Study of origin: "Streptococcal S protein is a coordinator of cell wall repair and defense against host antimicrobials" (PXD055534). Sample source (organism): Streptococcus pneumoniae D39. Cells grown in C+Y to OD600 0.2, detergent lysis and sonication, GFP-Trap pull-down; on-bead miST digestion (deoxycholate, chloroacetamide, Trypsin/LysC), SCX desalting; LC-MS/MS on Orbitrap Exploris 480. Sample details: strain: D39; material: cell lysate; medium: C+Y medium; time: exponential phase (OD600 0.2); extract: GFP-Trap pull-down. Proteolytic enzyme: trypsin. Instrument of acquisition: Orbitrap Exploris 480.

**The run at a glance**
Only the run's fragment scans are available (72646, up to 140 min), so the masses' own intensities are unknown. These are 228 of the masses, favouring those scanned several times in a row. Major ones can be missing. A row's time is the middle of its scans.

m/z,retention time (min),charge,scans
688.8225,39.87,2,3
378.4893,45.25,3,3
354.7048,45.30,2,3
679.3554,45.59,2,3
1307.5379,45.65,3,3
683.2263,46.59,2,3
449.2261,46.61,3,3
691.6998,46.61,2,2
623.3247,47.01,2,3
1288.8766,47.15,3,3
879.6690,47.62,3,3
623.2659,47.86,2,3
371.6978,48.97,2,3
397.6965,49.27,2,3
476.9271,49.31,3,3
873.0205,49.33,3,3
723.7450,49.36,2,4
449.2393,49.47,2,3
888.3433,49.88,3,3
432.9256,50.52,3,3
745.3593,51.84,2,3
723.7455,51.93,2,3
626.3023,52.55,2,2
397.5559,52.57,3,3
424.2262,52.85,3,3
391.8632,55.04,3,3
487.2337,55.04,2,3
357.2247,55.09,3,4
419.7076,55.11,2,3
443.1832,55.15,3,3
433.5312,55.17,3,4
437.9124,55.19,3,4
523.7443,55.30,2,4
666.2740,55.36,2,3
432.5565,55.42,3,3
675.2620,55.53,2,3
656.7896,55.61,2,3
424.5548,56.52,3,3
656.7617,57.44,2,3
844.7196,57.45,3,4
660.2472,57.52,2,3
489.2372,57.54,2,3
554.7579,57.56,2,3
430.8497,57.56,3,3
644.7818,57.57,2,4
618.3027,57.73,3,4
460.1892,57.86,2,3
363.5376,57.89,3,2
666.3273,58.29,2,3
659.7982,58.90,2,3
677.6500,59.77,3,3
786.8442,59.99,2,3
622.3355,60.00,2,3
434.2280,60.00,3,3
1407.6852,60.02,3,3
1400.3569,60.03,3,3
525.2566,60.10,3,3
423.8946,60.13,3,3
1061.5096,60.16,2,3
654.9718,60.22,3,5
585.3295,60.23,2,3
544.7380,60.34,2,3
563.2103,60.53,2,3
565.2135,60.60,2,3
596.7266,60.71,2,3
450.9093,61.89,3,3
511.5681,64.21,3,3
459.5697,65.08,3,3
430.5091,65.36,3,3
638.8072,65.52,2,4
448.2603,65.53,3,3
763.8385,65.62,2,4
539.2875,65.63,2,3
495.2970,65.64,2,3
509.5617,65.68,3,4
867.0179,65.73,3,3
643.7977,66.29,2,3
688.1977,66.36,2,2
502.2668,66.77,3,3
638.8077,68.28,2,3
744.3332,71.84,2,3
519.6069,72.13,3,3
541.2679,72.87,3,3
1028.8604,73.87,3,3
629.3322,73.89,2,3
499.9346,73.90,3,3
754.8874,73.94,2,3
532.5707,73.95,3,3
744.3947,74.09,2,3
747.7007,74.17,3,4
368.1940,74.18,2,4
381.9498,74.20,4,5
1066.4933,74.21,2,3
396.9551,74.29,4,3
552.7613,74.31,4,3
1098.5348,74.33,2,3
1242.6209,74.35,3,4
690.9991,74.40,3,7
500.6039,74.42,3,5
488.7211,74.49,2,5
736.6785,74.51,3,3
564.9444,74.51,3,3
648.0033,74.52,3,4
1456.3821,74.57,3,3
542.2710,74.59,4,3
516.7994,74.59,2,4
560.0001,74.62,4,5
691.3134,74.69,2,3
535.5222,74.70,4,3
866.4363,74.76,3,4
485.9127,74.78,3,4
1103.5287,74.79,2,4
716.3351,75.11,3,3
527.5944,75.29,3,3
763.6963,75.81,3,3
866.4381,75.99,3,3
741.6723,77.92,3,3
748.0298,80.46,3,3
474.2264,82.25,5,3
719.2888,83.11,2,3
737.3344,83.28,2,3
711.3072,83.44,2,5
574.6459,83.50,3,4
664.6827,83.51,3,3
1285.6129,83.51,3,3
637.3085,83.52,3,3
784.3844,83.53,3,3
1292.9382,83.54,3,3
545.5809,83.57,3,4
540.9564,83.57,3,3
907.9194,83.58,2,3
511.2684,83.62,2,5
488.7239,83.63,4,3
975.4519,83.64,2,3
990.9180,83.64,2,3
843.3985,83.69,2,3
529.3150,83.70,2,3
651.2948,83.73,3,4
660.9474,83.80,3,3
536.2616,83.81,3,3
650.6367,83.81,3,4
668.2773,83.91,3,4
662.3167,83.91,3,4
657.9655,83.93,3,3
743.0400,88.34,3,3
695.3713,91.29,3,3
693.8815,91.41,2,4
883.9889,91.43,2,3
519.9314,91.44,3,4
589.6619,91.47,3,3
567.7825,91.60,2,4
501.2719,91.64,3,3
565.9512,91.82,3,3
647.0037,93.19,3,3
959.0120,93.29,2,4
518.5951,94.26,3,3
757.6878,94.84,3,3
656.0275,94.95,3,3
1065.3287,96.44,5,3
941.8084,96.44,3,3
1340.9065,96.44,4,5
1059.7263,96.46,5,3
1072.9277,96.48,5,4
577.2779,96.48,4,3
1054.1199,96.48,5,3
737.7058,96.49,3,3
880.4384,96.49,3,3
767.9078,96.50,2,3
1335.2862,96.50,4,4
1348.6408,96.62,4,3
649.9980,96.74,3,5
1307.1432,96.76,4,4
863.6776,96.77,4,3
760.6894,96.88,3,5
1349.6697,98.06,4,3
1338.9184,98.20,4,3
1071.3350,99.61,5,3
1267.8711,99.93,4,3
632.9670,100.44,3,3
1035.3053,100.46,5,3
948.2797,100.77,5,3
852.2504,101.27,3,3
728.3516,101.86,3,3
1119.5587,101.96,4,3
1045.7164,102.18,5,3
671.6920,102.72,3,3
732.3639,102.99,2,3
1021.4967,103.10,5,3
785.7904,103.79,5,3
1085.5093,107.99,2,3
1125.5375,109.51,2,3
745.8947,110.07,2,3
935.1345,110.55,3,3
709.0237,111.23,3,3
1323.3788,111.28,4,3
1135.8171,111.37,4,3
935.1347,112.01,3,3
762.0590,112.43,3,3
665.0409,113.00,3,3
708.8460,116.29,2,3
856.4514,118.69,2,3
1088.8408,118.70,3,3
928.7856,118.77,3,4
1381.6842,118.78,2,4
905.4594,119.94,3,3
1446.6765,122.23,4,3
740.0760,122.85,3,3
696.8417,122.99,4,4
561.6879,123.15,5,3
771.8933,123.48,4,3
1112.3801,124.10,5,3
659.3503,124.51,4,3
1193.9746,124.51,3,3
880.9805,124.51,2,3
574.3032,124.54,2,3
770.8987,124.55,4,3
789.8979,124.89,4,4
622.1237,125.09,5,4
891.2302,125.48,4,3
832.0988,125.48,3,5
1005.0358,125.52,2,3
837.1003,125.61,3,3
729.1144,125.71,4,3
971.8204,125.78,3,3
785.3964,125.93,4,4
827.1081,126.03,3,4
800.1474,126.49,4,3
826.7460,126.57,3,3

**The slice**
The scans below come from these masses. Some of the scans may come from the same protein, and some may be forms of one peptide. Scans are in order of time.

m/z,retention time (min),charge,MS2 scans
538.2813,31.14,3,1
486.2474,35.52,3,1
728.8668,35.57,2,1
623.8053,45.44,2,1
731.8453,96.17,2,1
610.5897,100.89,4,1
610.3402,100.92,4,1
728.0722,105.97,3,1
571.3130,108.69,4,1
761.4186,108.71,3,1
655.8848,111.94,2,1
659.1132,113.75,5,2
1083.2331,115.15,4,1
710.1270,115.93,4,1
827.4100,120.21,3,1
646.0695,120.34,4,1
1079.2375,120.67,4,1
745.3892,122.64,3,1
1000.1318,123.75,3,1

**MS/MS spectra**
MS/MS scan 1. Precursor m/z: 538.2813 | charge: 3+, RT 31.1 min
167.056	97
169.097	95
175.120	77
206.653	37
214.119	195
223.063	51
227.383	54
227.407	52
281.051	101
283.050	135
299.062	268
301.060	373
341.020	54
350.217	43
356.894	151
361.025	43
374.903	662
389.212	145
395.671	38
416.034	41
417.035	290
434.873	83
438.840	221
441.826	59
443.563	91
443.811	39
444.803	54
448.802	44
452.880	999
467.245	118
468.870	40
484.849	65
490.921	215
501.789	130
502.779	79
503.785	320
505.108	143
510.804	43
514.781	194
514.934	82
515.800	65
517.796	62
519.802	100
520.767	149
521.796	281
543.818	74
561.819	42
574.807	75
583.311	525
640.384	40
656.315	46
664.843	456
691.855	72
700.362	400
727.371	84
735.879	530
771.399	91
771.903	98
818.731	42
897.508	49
Identified fragments:
* 175.12 = y1 +R
* 514.78 = y8(2+)
* 583.31 = y9(2+) +H
* 664.84 = y10(2+) +Y
* 700.36 = y11(2+) +A
* 467.25 = y11(3+)
* 735.88 = y12(2+) +A
* 490.92 = y12(3+)
* 771.40 = y13(2+) +A
* 214.12 = b3 +AAA
* 640.38 = y5-NH3
* 691.86 = y11-NH3(2+)
* 727.37 = y12-NH3(2+)
* 771.90 = y13(2+) 13C
Best match: AAAAYHNQEVVQRR
Chance of being right: 99%
Next best: none found

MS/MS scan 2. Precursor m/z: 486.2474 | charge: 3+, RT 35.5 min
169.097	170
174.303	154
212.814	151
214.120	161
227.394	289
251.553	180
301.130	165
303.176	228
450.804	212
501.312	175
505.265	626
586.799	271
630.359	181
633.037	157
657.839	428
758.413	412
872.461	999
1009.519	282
Relative to scan 1, the neutral mass is about 156.10 Da lighter. Shared peaks include that scan's b3. Moved by the same mass, divided by the ion's charge: scan 1's y9(2+) to 505.27 (y8(2+) here), y10(2+) to 586.80 (y9(2+) here), y12(2+) to 657.84 (y11(2+) here).
Identified fragments:
* 303.18 = y2 +QR
* 501.31 = y4 +VV
* 630.36 = y5 +E
* 758.41 = y6 +Q
* 872.46 = y7 +N
* 1009.52 = y8 +H
* 505.27 = y8(2+)
* 586.80 = y9(2+) +Y
* 657.84 = y11(2+) +AA
* 214.12 = b3 +AAA
* 301.13 = int YH
Best match: AAAAYHNQEVVQR
Chance of being right: 99%
Next best: none found

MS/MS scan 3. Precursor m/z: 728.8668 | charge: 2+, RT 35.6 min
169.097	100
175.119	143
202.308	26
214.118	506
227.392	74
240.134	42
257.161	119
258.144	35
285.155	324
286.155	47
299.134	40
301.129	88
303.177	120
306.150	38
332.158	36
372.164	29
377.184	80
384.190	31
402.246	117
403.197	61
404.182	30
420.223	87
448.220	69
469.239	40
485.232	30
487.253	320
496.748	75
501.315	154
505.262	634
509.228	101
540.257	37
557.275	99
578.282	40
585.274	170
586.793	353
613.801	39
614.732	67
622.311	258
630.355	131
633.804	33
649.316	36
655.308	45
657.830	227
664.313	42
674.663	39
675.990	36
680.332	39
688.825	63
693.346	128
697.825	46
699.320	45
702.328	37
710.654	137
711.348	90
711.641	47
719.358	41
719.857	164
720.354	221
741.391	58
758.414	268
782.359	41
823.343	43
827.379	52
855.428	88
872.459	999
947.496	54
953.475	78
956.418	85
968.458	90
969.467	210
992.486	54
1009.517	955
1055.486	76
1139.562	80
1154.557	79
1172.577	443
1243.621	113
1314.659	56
Same neutral mass as scan 2, in a different charge state and at about the same time. Shared peaks include scan 2's y4, y5, y6, y7, y8, y8(2+), y9(2+) and y11(2+).
Identified fragments:
* 175.12 = y1 +R
* 303.18 = y2 +Q
* 402.25 = y3 +V
* 501.32 = y4 +V
* 630.36 = y5 +E
* 758.41 = y6 +Q
* 872.46 = y7 +N
* 1009.52 = y8 +H
* 505.26 = y8(2+)
* 1172.58 = y9 +Y
* 586.79 = y9(2+)
* 1243.62 = y10 +A
* 622.31 = y10(2+)
* 1314.66 = y11 +A
* 657.83 = y11(2+)
* 693.35 = y12(2+) +A
* 214.12 = b3 +AAA
* 285.16 = b4 +A
* 448.22 = b5 +Y
* 585.27 = b6 +H
* 699.32 = b7 +N
* 827.38 = b8 +Q
* 956.42 = b9 +E
* 1055.49 = b10 +V
* 1154.56 = b11 +V
* 741.39 = y6-NH3
* 855.43 = y7-NH3
* 992.49 = y8-NH3
* 496.75 = y8-NH3(2+)
* 578.28 = y9-NH3(2+)
* 613.80 = y10-NH3(2+)
* 649.32 = y11-NH3(2+)
* 257.16 = a4
* 420.22 = a5
* 719.86 = prec-H2O(2+)
* 720.35 = prec-NH3(2+)
* 301.13 = int YH
* 372.16 = int AYH
* 377.18 = int AAAY
Best match: AAAAYHNQEVVQR
Chance of being right: 99%
Next best: none found

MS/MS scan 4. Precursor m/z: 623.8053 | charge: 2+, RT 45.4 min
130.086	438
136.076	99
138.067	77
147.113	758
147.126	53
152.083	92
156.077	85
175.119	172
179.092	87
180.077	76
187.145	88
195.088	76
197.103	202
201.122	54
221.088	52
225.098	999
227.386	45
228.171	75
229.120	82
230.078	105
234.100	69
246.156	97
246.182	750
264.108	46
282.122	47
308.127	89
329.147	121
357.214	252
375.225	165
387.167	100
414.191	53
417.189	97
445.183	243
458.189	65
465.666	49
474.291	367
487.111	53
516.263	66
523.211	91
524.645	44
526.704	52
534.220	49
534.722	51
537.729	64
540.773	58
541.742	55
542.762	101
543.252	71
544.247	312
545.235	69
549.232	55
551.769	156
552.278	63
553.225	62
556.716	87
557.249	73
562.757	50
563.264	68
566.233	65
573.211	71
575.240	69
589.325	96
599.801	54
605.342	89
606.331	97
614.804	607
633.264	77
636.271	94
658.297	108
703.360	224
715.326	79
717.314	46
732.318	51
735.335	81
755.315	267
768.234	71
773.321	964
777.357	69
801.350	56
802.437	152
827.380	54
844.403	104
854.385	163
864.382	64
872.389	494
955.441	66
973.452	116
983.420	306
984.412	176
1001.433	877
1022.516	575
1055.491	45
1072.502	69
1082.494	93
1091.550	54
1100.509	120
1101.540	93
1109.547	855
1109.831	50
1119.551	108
Identified fragments:
* 147.11 = y1 +K
* 246.18 = y2 +V
* 375.23 = y3 +E
* 474.29 = y4 +V
* 589.33 = y5 +D
* 703.36 = y6 +N
* 802.44 = y7 +V
* 1022.52 = y9 +GY
* 1109.55 = y10 +S
* 225.10 = b2 +HS
* 282.12 = b3 +G
* 445.18 = b4 +Y
* 544.25 = b5 +V
* 658.30 = b6 +N
* 773.32 = b7 +D
* 387.17 = b7(2+)
* 872.39 = b8 +V
* 1001.43 = b9 +E
* 1100.51 = b10 +V
* 130.09 = y1-NH3
* 228.17 = y2-H2O
* 357.21 = y3-H2O
* 1091.55 = y10-H2O
* 264.11 = b3-H2O
* 755.32 = b7-H2O
* 854.39 = b8-H2O
* 983.42 = b9-H2O
* 984.41 = b9-NH3
* 1082.49 = b10-H2O
* 541.74 = b10-H2O(2+)
* 197.10 = a2
* 417.19 = a4
* 1072.50 = a10
* 614.80 = prec-H2O(2+)
* 201.12 = int VE-CO
* 229.12 = int VE
* 230.08 = int ND
* 308.13 = int SGY
* 329.15 = int VND
* 458.19 = int NDVE
* 136.08 = immonium Y
Best match: HSGYVNDVEVK
Chance of being right: 99%
Next best: none found

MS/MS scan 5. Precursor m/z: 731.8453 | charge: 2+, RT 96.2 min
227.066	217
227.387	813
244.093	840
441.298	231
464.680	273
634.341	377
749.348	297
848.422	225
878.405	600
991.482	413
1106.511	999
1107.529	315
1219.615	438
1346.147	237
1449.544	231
Identified fragments:
* 634.34 = y6
* 749.35 = y7 +D
* 878.41 = y8 +E
* 991.48 = y9 +I
* 1106.51 = y10 +D
* 1219.62 = y11 +I
* 244.09 = b2 +DQ
* 227.07 = b2-NH3
Best match: DQIDIEDMGGTLR
Chance of being right: 99%
Next best: none found

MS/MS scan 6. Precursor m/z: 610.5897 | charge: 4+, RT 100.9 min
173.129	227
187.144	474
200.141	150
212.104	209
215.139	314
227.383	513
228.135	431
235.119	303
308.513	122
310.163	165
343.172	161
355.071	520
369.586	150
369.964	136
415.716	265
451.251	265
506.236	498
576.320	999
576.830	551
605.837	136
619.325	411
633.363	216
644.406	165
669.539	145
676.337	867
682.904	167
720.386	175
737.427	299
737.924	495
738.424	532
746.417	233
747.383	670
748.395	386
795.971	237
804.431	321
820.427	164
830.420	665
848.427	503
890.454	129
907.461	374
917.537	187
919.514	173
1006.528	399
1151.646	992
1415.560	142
Identified fragments:
* 804.43 = y7
* 917.54 = y8 +I
* 1151.65 = y10 +PH
* 576.32 = y10(2+)
* 746.42 = y13(2+) +QVI
* 795.97 = y14(2+) +V
* 343.17 = b3 +RGE
* 506.24 = b4 +Y
* 619.33 = b5 +L
* 310.16 = b5(2+)
* 676.34 = b6 +G
* 747.38 = b7 +A
* 848.43 = b8 +T
* 737.43 = y13-H2O(2+)
* 737.92 = y13-NH3(2+)
* 830.42 = b8-H2O
* 415.72 = b8-H2O(2+)
* 820.43 = a8
* 605.84 = prec-H2O(4+)
* 187.14 = int IT-CO
* 200.14 = int VQ-CO
* 215.14 = int IT
* 228.14 = int VQ
* 235.12 = int PH
* 738.42 = y13-NH3(2+) 13C
Best match: RGEYLGATVQVIPHITDALKEK with an M+1 precursor
Chance of being right: 90%
Next best: none found

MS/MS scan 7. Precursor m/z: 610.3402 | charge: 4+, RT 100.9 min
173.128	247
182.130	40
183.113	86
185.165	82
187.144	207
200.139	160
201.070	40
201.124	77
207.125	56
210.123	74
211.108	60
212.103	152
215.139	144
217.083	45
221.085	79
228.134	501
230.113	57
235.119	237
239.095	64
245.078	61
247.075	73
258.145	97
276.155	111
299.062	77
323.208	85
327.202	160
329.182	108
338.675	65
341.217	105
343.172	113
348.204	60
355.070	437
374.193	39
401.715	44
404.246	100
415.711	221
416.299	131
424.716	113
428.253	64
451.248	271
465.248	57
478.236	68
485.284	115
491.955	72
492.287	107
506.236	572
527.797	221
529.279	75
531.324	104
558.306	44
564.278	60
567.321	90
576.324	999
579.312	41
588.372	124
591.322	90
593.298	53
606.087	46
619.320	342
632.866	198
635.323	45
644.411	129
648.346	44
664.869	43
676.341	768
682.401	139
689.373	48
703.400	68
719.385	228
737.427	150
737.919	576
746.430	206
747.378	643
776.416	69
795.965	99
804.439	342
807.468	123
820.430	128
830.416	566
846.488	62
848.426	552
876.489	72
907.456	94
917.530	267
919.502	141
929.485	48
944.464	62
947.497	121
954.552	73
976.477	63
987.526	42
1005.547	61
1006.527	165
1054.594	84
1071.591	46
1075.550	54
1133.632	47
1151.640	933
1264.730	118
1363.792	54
Identified fragments:
* 276.16 = y2 +EK
* 404.25 = y3 +K
* 588.37 = y5 +AL
* 703.40 = y6 +D
* 804.44 = y7 +T
* 917.53 = y8 +I
* 1054.59 = y9 +H
* 527.80 = y9(2+)
* 1151.64 = y10 +P
* 576.32 = y10(2+)
* 1264.73 = y11 +I
* 632.87 = y11(2+)
* 1363.79 = y12 +V
* 682.40 = y12(2+)
* 746.43 = y13(2+) +Q
* 795.97 = y14(2+) +V
* 846.49 = y15(2+) +T
* 343.17 = b3 +RGE
* 506.24 = b4 +Y
* 619.32 = b5 +L
* 676.34 = b6 +G
* 338.68 = b6(2+)
* 747.38 = b7 +A
* 374.19 = b7(2+)
* 848.43 = b8 +T
* 424.72 = b8(2+)
* 947.50 = b9 +V
* 1075.55 = b10 +Q
* 258.15 = y2-H2O
* 1133.63 = y10-H2O
* 567.32 = y10-H2O(2+)
* 737.43 = y13-H2O(2+)
* 737.92 = y13-NH3(2+)
* 830.42 = b8-H2O
* 415.71 = b8-H2O(2+)
* 929.49 = b9-H2O
* 465.25 = b9-H2O(2+)
* 529.28 = b10-H2O(2+)
* 591.32 = a5
* 648.35 = a6
* 719.39 = a7
* 820.43 = a8
* 919.50 = a9
* 606.09 = prec-NH3(4+)
* 173.13 = int TV-CO
* 183.11 = int TV-H2O
* 200.14 = int VQ-CO
* 201.12 = int TV
* 207.13 = int PH-CO
* 212.10 = int GAT-H2O
* 217.08 = int TD
* 228.13 = int VQ
* 230.11 = int GAT
* 235.12 = int PH
* 327.20 = int VQV
* 329.18 = int TVQ
* 341.22 = int QVI
* 348.20 = int IPH
* 564.28 = int PHITD
Best match: RGEYLGATVQVIPHITDALKEK
Chance of being right: 99%
Next best: none found
Further peaks fit a co-eluting peptide: TLVNTVLSMDK, 2+, precursor 610.83. Ions: b2 215.14, b4 428.25, y5 593.30, y8 907.46, y9 1006.53

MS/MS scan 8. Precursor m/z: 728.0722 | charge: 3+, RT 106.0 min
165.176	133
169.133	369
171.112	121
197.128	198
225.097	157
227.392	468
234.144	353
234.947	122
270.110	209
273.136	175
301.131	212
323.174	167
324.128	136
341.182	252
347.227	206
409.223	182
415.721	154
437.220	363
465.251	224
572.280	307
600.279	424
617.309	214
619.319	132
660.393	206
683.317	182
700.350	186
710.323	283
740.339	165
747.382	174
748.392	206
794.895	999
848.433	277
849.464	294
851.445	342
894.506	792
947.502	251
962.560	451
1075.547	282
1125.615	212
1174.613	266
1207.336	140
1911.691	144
Identified fragments:
* 660.39 = y6
* 894.51 = y8 +PH
* 619.32 = b5
* 747.38 = b7 +GA
* 848.43 = b8 +T
* 947.50 = b9 +V
* 1075.55 = b10 +Q
* 1174.61 = b11 +V
* 465.25 = b9-H2O(2+)
* 748.39 = b7 13C
Best match: RGEYLGATVQVIPHITDALK with an M+1 precursor
Chance of being right: 90%
Next best: none found

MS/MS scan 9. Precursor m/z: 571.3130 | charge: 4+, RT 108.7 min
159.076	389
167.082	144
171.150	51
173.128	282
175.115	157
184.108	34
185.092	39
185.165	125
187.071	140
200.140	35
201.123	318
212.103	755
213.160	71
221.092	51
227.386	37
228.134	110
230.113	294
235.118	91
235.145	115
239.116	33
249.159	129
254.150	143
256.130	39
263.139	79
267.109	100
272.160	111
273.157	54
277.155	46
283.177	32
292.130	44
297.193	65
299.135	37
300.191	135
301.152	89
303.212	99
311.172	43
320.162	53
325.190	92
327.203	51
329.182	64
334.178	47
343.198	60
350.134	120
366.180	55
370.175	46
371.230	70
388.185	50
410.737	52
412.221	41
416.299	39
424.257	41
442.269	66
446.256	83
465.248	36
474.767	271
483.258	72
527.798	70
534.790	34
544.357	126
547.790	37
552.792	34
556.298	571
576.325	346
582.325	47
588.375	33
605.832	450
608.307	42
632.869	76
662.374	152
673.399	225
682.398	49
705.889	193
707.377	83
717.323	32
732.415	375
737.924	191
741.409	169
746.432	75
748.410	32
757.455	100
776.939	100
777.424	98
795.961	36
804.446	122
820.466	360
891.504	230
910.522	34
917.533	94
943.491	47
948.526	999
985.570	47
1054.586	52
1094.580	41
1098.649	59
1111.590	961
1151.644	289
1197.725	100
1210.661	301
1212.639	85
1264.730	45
Against scan 7, the neutral mass is about 156.11 Da lighter. The peaks in common include scan 7's y9(2+), y10, y10(2+), y11, y11(2+), y12(2+), y13(2+) and y14(2+). Shifted by that mass: that scan's b4 to 350.13 (b3 here).
Identified fragments:
* 588.38 = y5
* 804.45 = y7 +TD
* 917.53 = y8 +I
* 1054.59 = y9 +H
* 527.80 = y9(2+)
* 1151.64 = y10 +P
* 576.33 = y10(2+)
* 1264.73 = y11 +I
* 632.87 = y11(2+)
* 682.40 = y12(2+) +V
* 746.43 = y13(2+) +Q
* 795.96 = y14(2+) +V
* 910.52 = y17(2+) +GAT
* 187.07 = b2 +GE
* 350.13 = b3 +Y
* 343.20 = y6-H2O(2+)
* 673.40 = y12-H2O(2+)
* 737.92 = y13-NH3(2+)
* 1210.66 = b12-H2O
* 159.08 = a2
* 212.10 = int GAT-H2O
* 230.11 = int GAT
* 254.15 = int ATV-H2O
* 272.16 = int ATV
* 311.17 = int TVQ-H2O
* 327.20 = int VQV
* 329.18 = int TVQ
* 334.18 = int YLG
* 371.23 = int LKE
* 442.27 = int ALKE
Best match: GEYLGATVQVIPHITDALKEK
Chance of being right: 99%
Next best: none found

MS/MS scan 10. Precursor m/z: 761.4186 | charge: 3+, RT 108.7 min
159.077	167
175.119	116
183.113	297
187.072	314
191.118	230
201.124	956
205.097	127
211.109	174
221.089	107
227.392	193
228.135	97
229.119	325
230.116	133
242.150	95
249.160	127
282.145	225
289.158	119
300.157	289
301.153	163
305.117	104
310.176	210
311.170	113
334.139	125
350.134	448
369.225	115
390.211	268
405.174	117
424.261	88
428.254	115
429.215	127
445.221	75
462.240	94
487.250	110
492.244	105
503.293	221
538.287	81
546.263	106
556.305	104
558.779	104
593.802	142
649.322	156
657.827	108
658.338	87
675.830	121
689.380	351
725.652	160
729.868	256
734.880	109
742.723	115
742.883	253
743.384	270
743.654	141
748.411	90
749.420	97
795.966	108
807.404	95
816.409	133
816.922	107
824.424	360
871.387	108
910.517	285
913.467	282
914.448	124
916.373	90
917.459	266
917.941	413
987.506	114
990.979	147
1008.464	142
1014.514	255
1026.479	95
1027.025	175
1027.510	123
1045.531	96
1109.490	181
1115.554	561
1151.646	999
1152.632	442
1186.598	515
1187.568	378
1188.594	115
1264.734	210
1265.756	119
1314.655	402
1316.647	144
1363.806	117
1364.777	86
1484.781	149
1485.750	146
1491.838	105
Same neutral mass as scan 9, in a different charge state and at about the same time. Shared peaks include scan 9's b2, b3, y10, y11, y14(2+) and y17(2+).
Identified fragments:
* 1151.65 = y10
* 1264.73 = y11 +I
* 1363.81 = y12 +V
* 1491.84 = y13 +Q
* 795.97 = y14(2+) +V
* 910.52 = y17(2+) +GAT
* 187.07 = b2 +GE
* 350.13 = b3 +Y
* 159.08 = a2
Best match: GEYLGATVQVIPHITDALKEK
Chance of being right: 90%
Next best: none found

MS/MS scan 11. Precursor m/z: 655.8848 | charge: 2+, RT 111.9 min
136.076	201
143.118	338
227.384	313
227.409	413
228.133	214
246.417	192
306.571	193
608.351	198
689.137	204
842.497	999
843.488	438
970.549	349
Identified fragments:
* 842.50 = y7
* 970.55 = y8 +Q
* 228.13 = b3 +GLG
* 143.12 = a2
Best match: GLGIQPNMLVIR
Chance of being right: 90%
Next best: none found

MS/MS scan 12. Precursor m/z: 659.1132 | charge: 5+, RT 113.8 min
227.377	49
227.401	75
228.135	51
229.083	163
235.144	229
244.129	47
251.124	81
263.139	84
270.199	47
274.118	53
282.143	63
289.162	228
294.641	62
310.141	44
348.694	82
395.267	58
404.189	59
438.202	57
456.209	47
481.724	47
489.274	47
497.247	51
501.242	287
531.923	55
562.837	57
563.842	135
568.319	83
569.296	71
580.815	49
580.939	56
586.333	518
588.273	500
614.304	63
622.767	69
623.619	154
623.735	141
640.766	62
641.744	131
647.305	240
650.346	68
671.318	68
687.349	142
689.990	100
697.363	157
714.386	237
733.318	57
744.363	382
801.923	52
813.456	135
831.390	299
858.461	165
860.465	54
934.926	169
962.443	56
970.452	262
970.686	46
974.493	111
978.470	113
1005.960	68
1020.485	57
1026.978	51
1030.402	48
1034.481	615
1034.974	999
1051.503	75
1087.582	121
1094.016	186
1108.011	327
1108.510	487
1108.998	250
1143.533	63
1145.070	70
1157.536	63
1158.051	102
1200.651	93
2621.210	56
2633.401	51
Identified fragments:
* 289.16 = y2 +NR
* 404.19 = y3 +D
* 501.24 = y4 +P
* 251.12 = y4(2+)
* 588.27 = y5 +S
* 294.64 = y5(2+)
* 687.35 = y6 +V
* 744.36 = y7 +G
* 831.39 = y8 +S
* 978.47 = y9 +F
* 934.93 = b14(2+)
* 623.62 = b14(3+)
* 970.45 = b15(2+) +A
* 647.31 = b15(3+)
* 1005.96 = b16(2+) +A
* 1034.48 = b17(2+) +G
* 689.99 = b17(3+)
* 1108.01 = b18(2+) +F
* 1157.54 = b19(2+) +V
* 244.13 = int SGV
* 1034.97 = b17(2+) 13C
* 1108.51 = b18(2+) 13C
Best match: HRYEFNNAFREQFEAAGFVFSGVSPDNR
Chance of being right: 90%
Next best: none found

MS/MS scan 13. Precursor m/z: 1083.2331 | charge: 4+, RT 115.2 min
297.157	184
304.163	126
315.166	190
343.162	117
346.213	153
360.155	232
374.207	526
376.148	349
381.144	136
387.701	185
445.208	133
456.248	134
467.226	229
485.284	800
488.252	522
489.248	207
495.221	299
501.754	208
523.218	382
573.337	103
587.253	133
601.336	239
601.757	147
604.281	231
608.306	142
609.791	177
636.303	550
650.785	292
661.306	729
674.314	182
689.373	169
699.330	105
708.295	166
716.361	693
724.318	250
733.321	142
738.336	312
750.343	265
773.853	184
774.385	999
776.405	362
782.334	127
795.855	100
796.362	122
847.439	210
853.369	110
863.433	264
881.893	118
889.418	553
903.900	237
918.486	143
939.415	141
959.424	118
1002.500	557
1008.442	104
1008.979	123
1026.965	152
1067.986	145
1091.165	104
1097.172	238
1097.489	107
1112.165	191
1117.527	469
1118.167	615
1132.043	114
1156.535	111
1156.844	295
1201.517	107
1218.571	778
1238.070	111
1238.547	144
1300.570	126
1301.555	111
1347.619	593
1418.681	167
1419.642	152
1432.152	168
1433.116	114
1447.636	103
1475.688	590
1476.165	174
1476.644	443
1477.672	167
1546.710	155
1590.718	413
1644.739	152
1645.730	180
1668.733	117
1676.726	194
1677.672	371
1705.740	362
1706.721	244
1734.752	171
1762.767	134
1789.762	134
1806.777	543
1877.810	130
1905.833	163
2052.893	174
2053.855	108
Identified fragments:
* 304.16 = y2 +ER
* 467.23 = y3 +Y
* 604.28 = y4 +H
* 661.31 = y5 +G
* 774.39 = y6 +L
* 387.70 = y6(2+)
* 889.42 = y7 +D
* 445.21 = y7(2+)
* 1002.50 = y8 +L
* 501.75 = y8(2+)
* 1117.53 = y9 +D
* 1218.57 = y10 +T
* 609.79 = y10(2+)
* 1347.62 = y11 +E
* 674.31 = y11(2+)
* 1418.68 = y12 +A
* 1475.69 = y13 +G
* 738.34 = y13(2+)
* 1590.72 = y14 +D
* 795.86 = y14(2+)
* 1705.74 = y15 +D
* 853.37 = y15(2+)
* 1806.78 = y16 +T
* 903.90 = y16(2+)
* 1905.83 = y17 +V
* 2052.89 = y18 +F
* 1026.97 = y18(2+)
* 1238.07 = y22(2+)
* 1432.15 = y25(2+) +PYQ
* 1676.73 = y30(2+)
* 1118.17 = y30(3+)
* 360.16 = b3 +FDP
* 523.22 = b4 +Y
* 636.30 = b5 +I
* 750.34 = b6 +N
* 863.43 = b7 +I
* 587.25 = y4-NH3
* 1789.76 = y16-NH3
* 1067.99 = y19-NH3(2+)
* 1644.74 = y30-CH4SO(2+)
* 733.32 = b6-NH3
* 1546.71 = b14-H2O
* 1419.64 = b25-NH3(2+)
* 1447.64 = b26-H2O(2+)
* 495.22 = a4
* 608.31 = a5
* 343.16 = int NID
* 346.21 = int VFV
* 374.21 = int PYI
* 376.15 = int DPY
* 456.25 = int INID
* 488.25 = int PYIN
* 601.34 = int PYINI
* 716.36 = int PYINID
* 796.36 = y14(2+) 13C
Best match: FDPYINIDPGTM[+15.9949]SPYQHGEVFVTDDGAETDLDLGHYER
Chance of being right: 95%
Next best: none found

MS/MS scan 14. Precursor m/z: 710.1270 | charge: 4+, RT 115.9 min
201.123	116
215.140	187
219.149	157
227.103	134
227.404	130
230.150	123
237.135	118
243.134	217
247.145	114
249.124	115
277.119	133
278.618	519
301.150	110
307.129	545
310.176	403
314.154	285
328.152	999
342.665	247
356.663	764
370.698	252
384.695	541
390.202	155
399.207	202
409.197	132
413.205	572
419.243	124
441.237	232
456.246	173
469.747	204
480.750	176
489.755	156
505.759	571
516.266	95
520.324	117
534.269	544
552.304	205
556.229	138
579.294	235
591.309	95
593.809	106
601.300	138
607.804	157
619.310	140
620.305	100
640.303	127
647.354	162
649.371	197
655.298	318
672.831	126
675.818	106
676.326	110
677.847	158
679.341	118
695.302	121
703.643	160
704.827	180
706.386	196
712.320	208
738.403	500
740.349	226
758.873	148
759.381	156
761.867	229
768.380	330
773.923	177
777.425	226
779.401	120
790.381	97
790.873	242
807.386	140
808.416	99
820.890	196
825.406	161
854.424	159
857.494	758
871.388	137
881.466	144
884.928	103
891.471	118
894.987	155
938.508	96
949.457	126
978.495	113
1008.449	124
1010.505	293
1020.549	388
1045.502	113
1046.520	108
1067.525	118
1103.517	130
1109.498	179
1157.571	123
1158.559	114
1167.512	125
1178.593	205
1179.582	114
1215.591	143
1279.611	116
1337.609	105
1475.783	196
Identified fragments:
* 419.24 = y3 +IMR
* 534.27 = y4 +D
* 647.35 = y5 +I
* 857.49 = y7 +PI
* 1020.55 = y8 +Y
* 1475.78 = y12
* 738.40 = y12(2+)
* 773.92 = y13(2+) +A
* 894.99 = y15(2+) +EL
* 237.14 = b2 +HV
* 520.32 = b5 +LGL
* 649.37 = b6 +E
* 706.39 = b7 +G
* 777.43 = b8 +A
* 891.47 = b9 +N
* 978.50 = b10 +S
* 489.76 = b10(2+)
* 1178.59 = b12 +AE
* 516.27 = y4-H2O
* 480.75 = b10-H2O(2+)
* 328.15 = int PET
* 456.25 = int PETK
* 619.31 = int PETKY
Best match: HVLGLEGANSAELAPETKYPIIDIMR
Chance of being right: 99%
Next best: none found

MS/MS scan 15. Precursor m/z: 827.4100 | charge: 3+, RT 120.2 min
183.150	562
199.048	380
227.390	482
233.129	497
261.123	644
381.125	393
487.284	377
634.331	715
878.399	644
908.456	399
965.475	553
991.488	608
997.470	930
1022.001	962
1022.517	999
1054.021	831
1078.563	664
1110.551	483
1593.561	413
Compared with scan 5, this peptide measures about 1017.53 Da heavier. Shared peaks include scan 5's y6, y8 and y9.
Identified fragments:
* 634.33 = y6
* 878.40 = y8 +ED
* 991.49 = y9 +I
* 997.47 = y17(2+)
* 1054.02 = y18(2+) +I
* 1110.55 = y19(2+) +I
* 261.12 = b2 +YP
* 487.28 = b4 +II
* 965.48 = y17-CH4SO(2+)
* 233.13 = a2
Best match: YPIIDIM[+15.9949]RDQIDIEDMGGTLR
Chance of being right: 90%
Next best: none found

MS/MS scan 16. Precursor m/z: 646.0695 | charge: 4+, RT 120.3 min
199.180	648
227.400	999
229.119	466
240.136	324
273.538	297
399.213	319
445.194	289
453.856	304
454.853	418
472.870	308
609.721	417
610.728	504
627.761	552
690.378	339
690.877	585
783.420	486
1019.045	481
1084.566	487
Identified fragments:
* 690.38 = y12(2+)
* 783.42 = y13(2+) +W
* 229.12 = b2 +LD
* 690.88 = y12(2+) 13C
Best match: LDAPAADMTEWSAM[+15.9949]VDKVMNLKK with an M+1 precursor
Chance of being right: 30%
Next best: LDAPAADMTEWSAMVDKVM[+15.9949]NLKK with an M+1 precursor (prob. 25%)
Positional isomers that this scan does not fully resolve.

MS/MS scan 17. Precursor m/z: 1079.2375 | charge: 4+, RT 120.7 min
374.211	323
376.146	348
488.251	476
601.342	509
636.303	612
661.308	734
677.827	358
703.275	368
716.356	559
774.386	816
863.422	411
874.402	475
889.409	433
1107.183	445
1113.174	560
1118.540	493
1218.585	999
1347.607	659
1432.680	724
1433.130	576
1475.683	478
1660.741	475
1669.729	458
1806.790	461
Against scan 13, the neutral mass is about 15.98 Da lighter. The peaks in common include scan 13's b7, y5, y6, y7, y10, y11, y13 and y16.
Identified fragments:
* 661.31 = y5
* 774.39 = y6 +L
* 889.41 = y7 +D
* 1218.59 = y10 +TDL
* 1347.61 = y11 +E
* 1475.68 = y13 +GA
* 1806.79 = y16 +TDD
* 636.30 = b5
* 863.42 = b7 +NI
* 374.21 = int PYI
* 488.25 = int PYIN
Best match: FDPYINIDPGTMSPYQHGEVFVTDDGAETDLDLGHYER
Chance of being right: 60%
Next best: none found

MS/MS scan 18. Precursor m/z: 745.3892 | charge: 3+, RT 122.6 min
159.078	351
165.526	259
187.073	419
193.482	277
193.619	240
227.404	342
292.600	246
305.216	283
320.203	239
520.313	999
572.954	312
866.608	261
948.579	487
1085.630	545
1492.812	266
Identified fragments:
* 520.31 = y4
* 948.58 = y8
* 1085.63 = y9 +H
* 1492.81 = y12 +MYI
* 187.07 = b2 +AD
* 159.08 = a2
Best match: ADVGADNVMYIHTTLLPYLK
Chance of being right: 90%
Next best: none found

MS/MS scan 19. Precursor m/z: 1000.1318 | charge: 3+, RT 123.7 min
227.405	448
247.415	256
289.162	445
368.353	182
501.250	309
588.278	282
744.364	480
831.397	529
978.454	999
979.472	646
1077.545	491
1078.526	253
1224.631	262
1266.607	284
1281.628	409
Relative to scan 12, the neutral mass is about 293.16 Da lighter. Shared peaks include that scan's y2, y4, y5, y7, y8 and y9.
Identified fragments:
* 289.16 = y2 +NR
* 501.25 = y4 +PD
* 588.28 = y5 +S
* 744.36 = y7 +GV
* 831.40 = y8 +S
* 978.45 = y9 +F
* 1077.55 = y10 +V
* 1281.63 = y12 +GF
Best match: YEFNNAFREQFEAAGFVFSGVSPDNR
Chance of being right: 90%
Next best: none found

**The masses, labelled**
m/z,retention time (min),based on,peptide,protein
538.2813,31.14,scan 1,AAAAYHNQEVVQRR,pyrG
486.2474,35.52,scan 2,AAAAYHNQEVVQR,pyrG
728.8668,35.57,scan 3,AAAAYHNQEVVQR,pyrG
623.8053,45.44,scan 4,HSGYVNDVEVK,pyrG
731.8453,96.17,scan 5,DQIDIEDMGGTLR,pyrG
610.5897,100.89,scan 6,RGEYLGATVQVIPHITDALKEK with an M+1 precursor,pyrG
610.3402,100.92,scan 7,RGEYLGATVQVIPHITDALKEK,pyrG
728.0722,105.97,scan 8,RGEYLGATVQVIPHITDALK with an M+1 precursor,pyrG
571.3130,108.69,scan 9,GEYLGATVQVIPHITDALKEK,pyrG
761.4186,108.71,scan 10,GEYLGATVQVIPHITDALKEK,pyrG
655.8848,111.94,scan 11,GLGIQPNMLVIR,pyrG
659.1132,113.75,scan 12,HRYEFNNAFREQFEAAGFVFSGVSPDNR,pyrG
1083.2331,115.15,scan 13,FDPYINIDPGTM[+15.9949]SPYQHGEVFVTDDGAETDLDLGHYER,pyrG
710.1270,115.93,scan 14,HVLGLEGANSAELAPETKYPIIDIMR,pyrG
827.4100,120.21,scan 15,YPIIDIM[+15.9949]RDQIDIEDMGGTLR,pyrG
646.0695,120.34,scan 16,LDAPAADMTEWSAM[+15.9949]VDKVMNLKK with an M+1 precursor (only a guess),"pyrG, if the peptide is right"
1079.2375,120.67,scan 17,FDPYINIDPGTMSPYQHGEVFVTDDGAETDLDLGHYER (uncertain),"pyrG, if the peptide is right"
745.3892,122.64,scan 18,ADVGADNVMYIHTTLLPYLK,pyrG
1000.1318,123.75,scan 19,YEFNNAFREQFEAAGFVFSGVSPDNR,pyrG

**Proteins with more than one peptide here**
- Scans 1, 2, 3, 4, 5, 6, 7, 8, 9, 10, 11, 12, 13, 14, 15, 18 and 19: 14 peptides of CTP synthase (pyrG, Q8DQY0). These scans cover residues 41-78, 105-126, 164-183, 202-213, 316-326, 395-433, 447-460 and 463-490 of its 535 residues. Scans 16 and 17 may belong here too.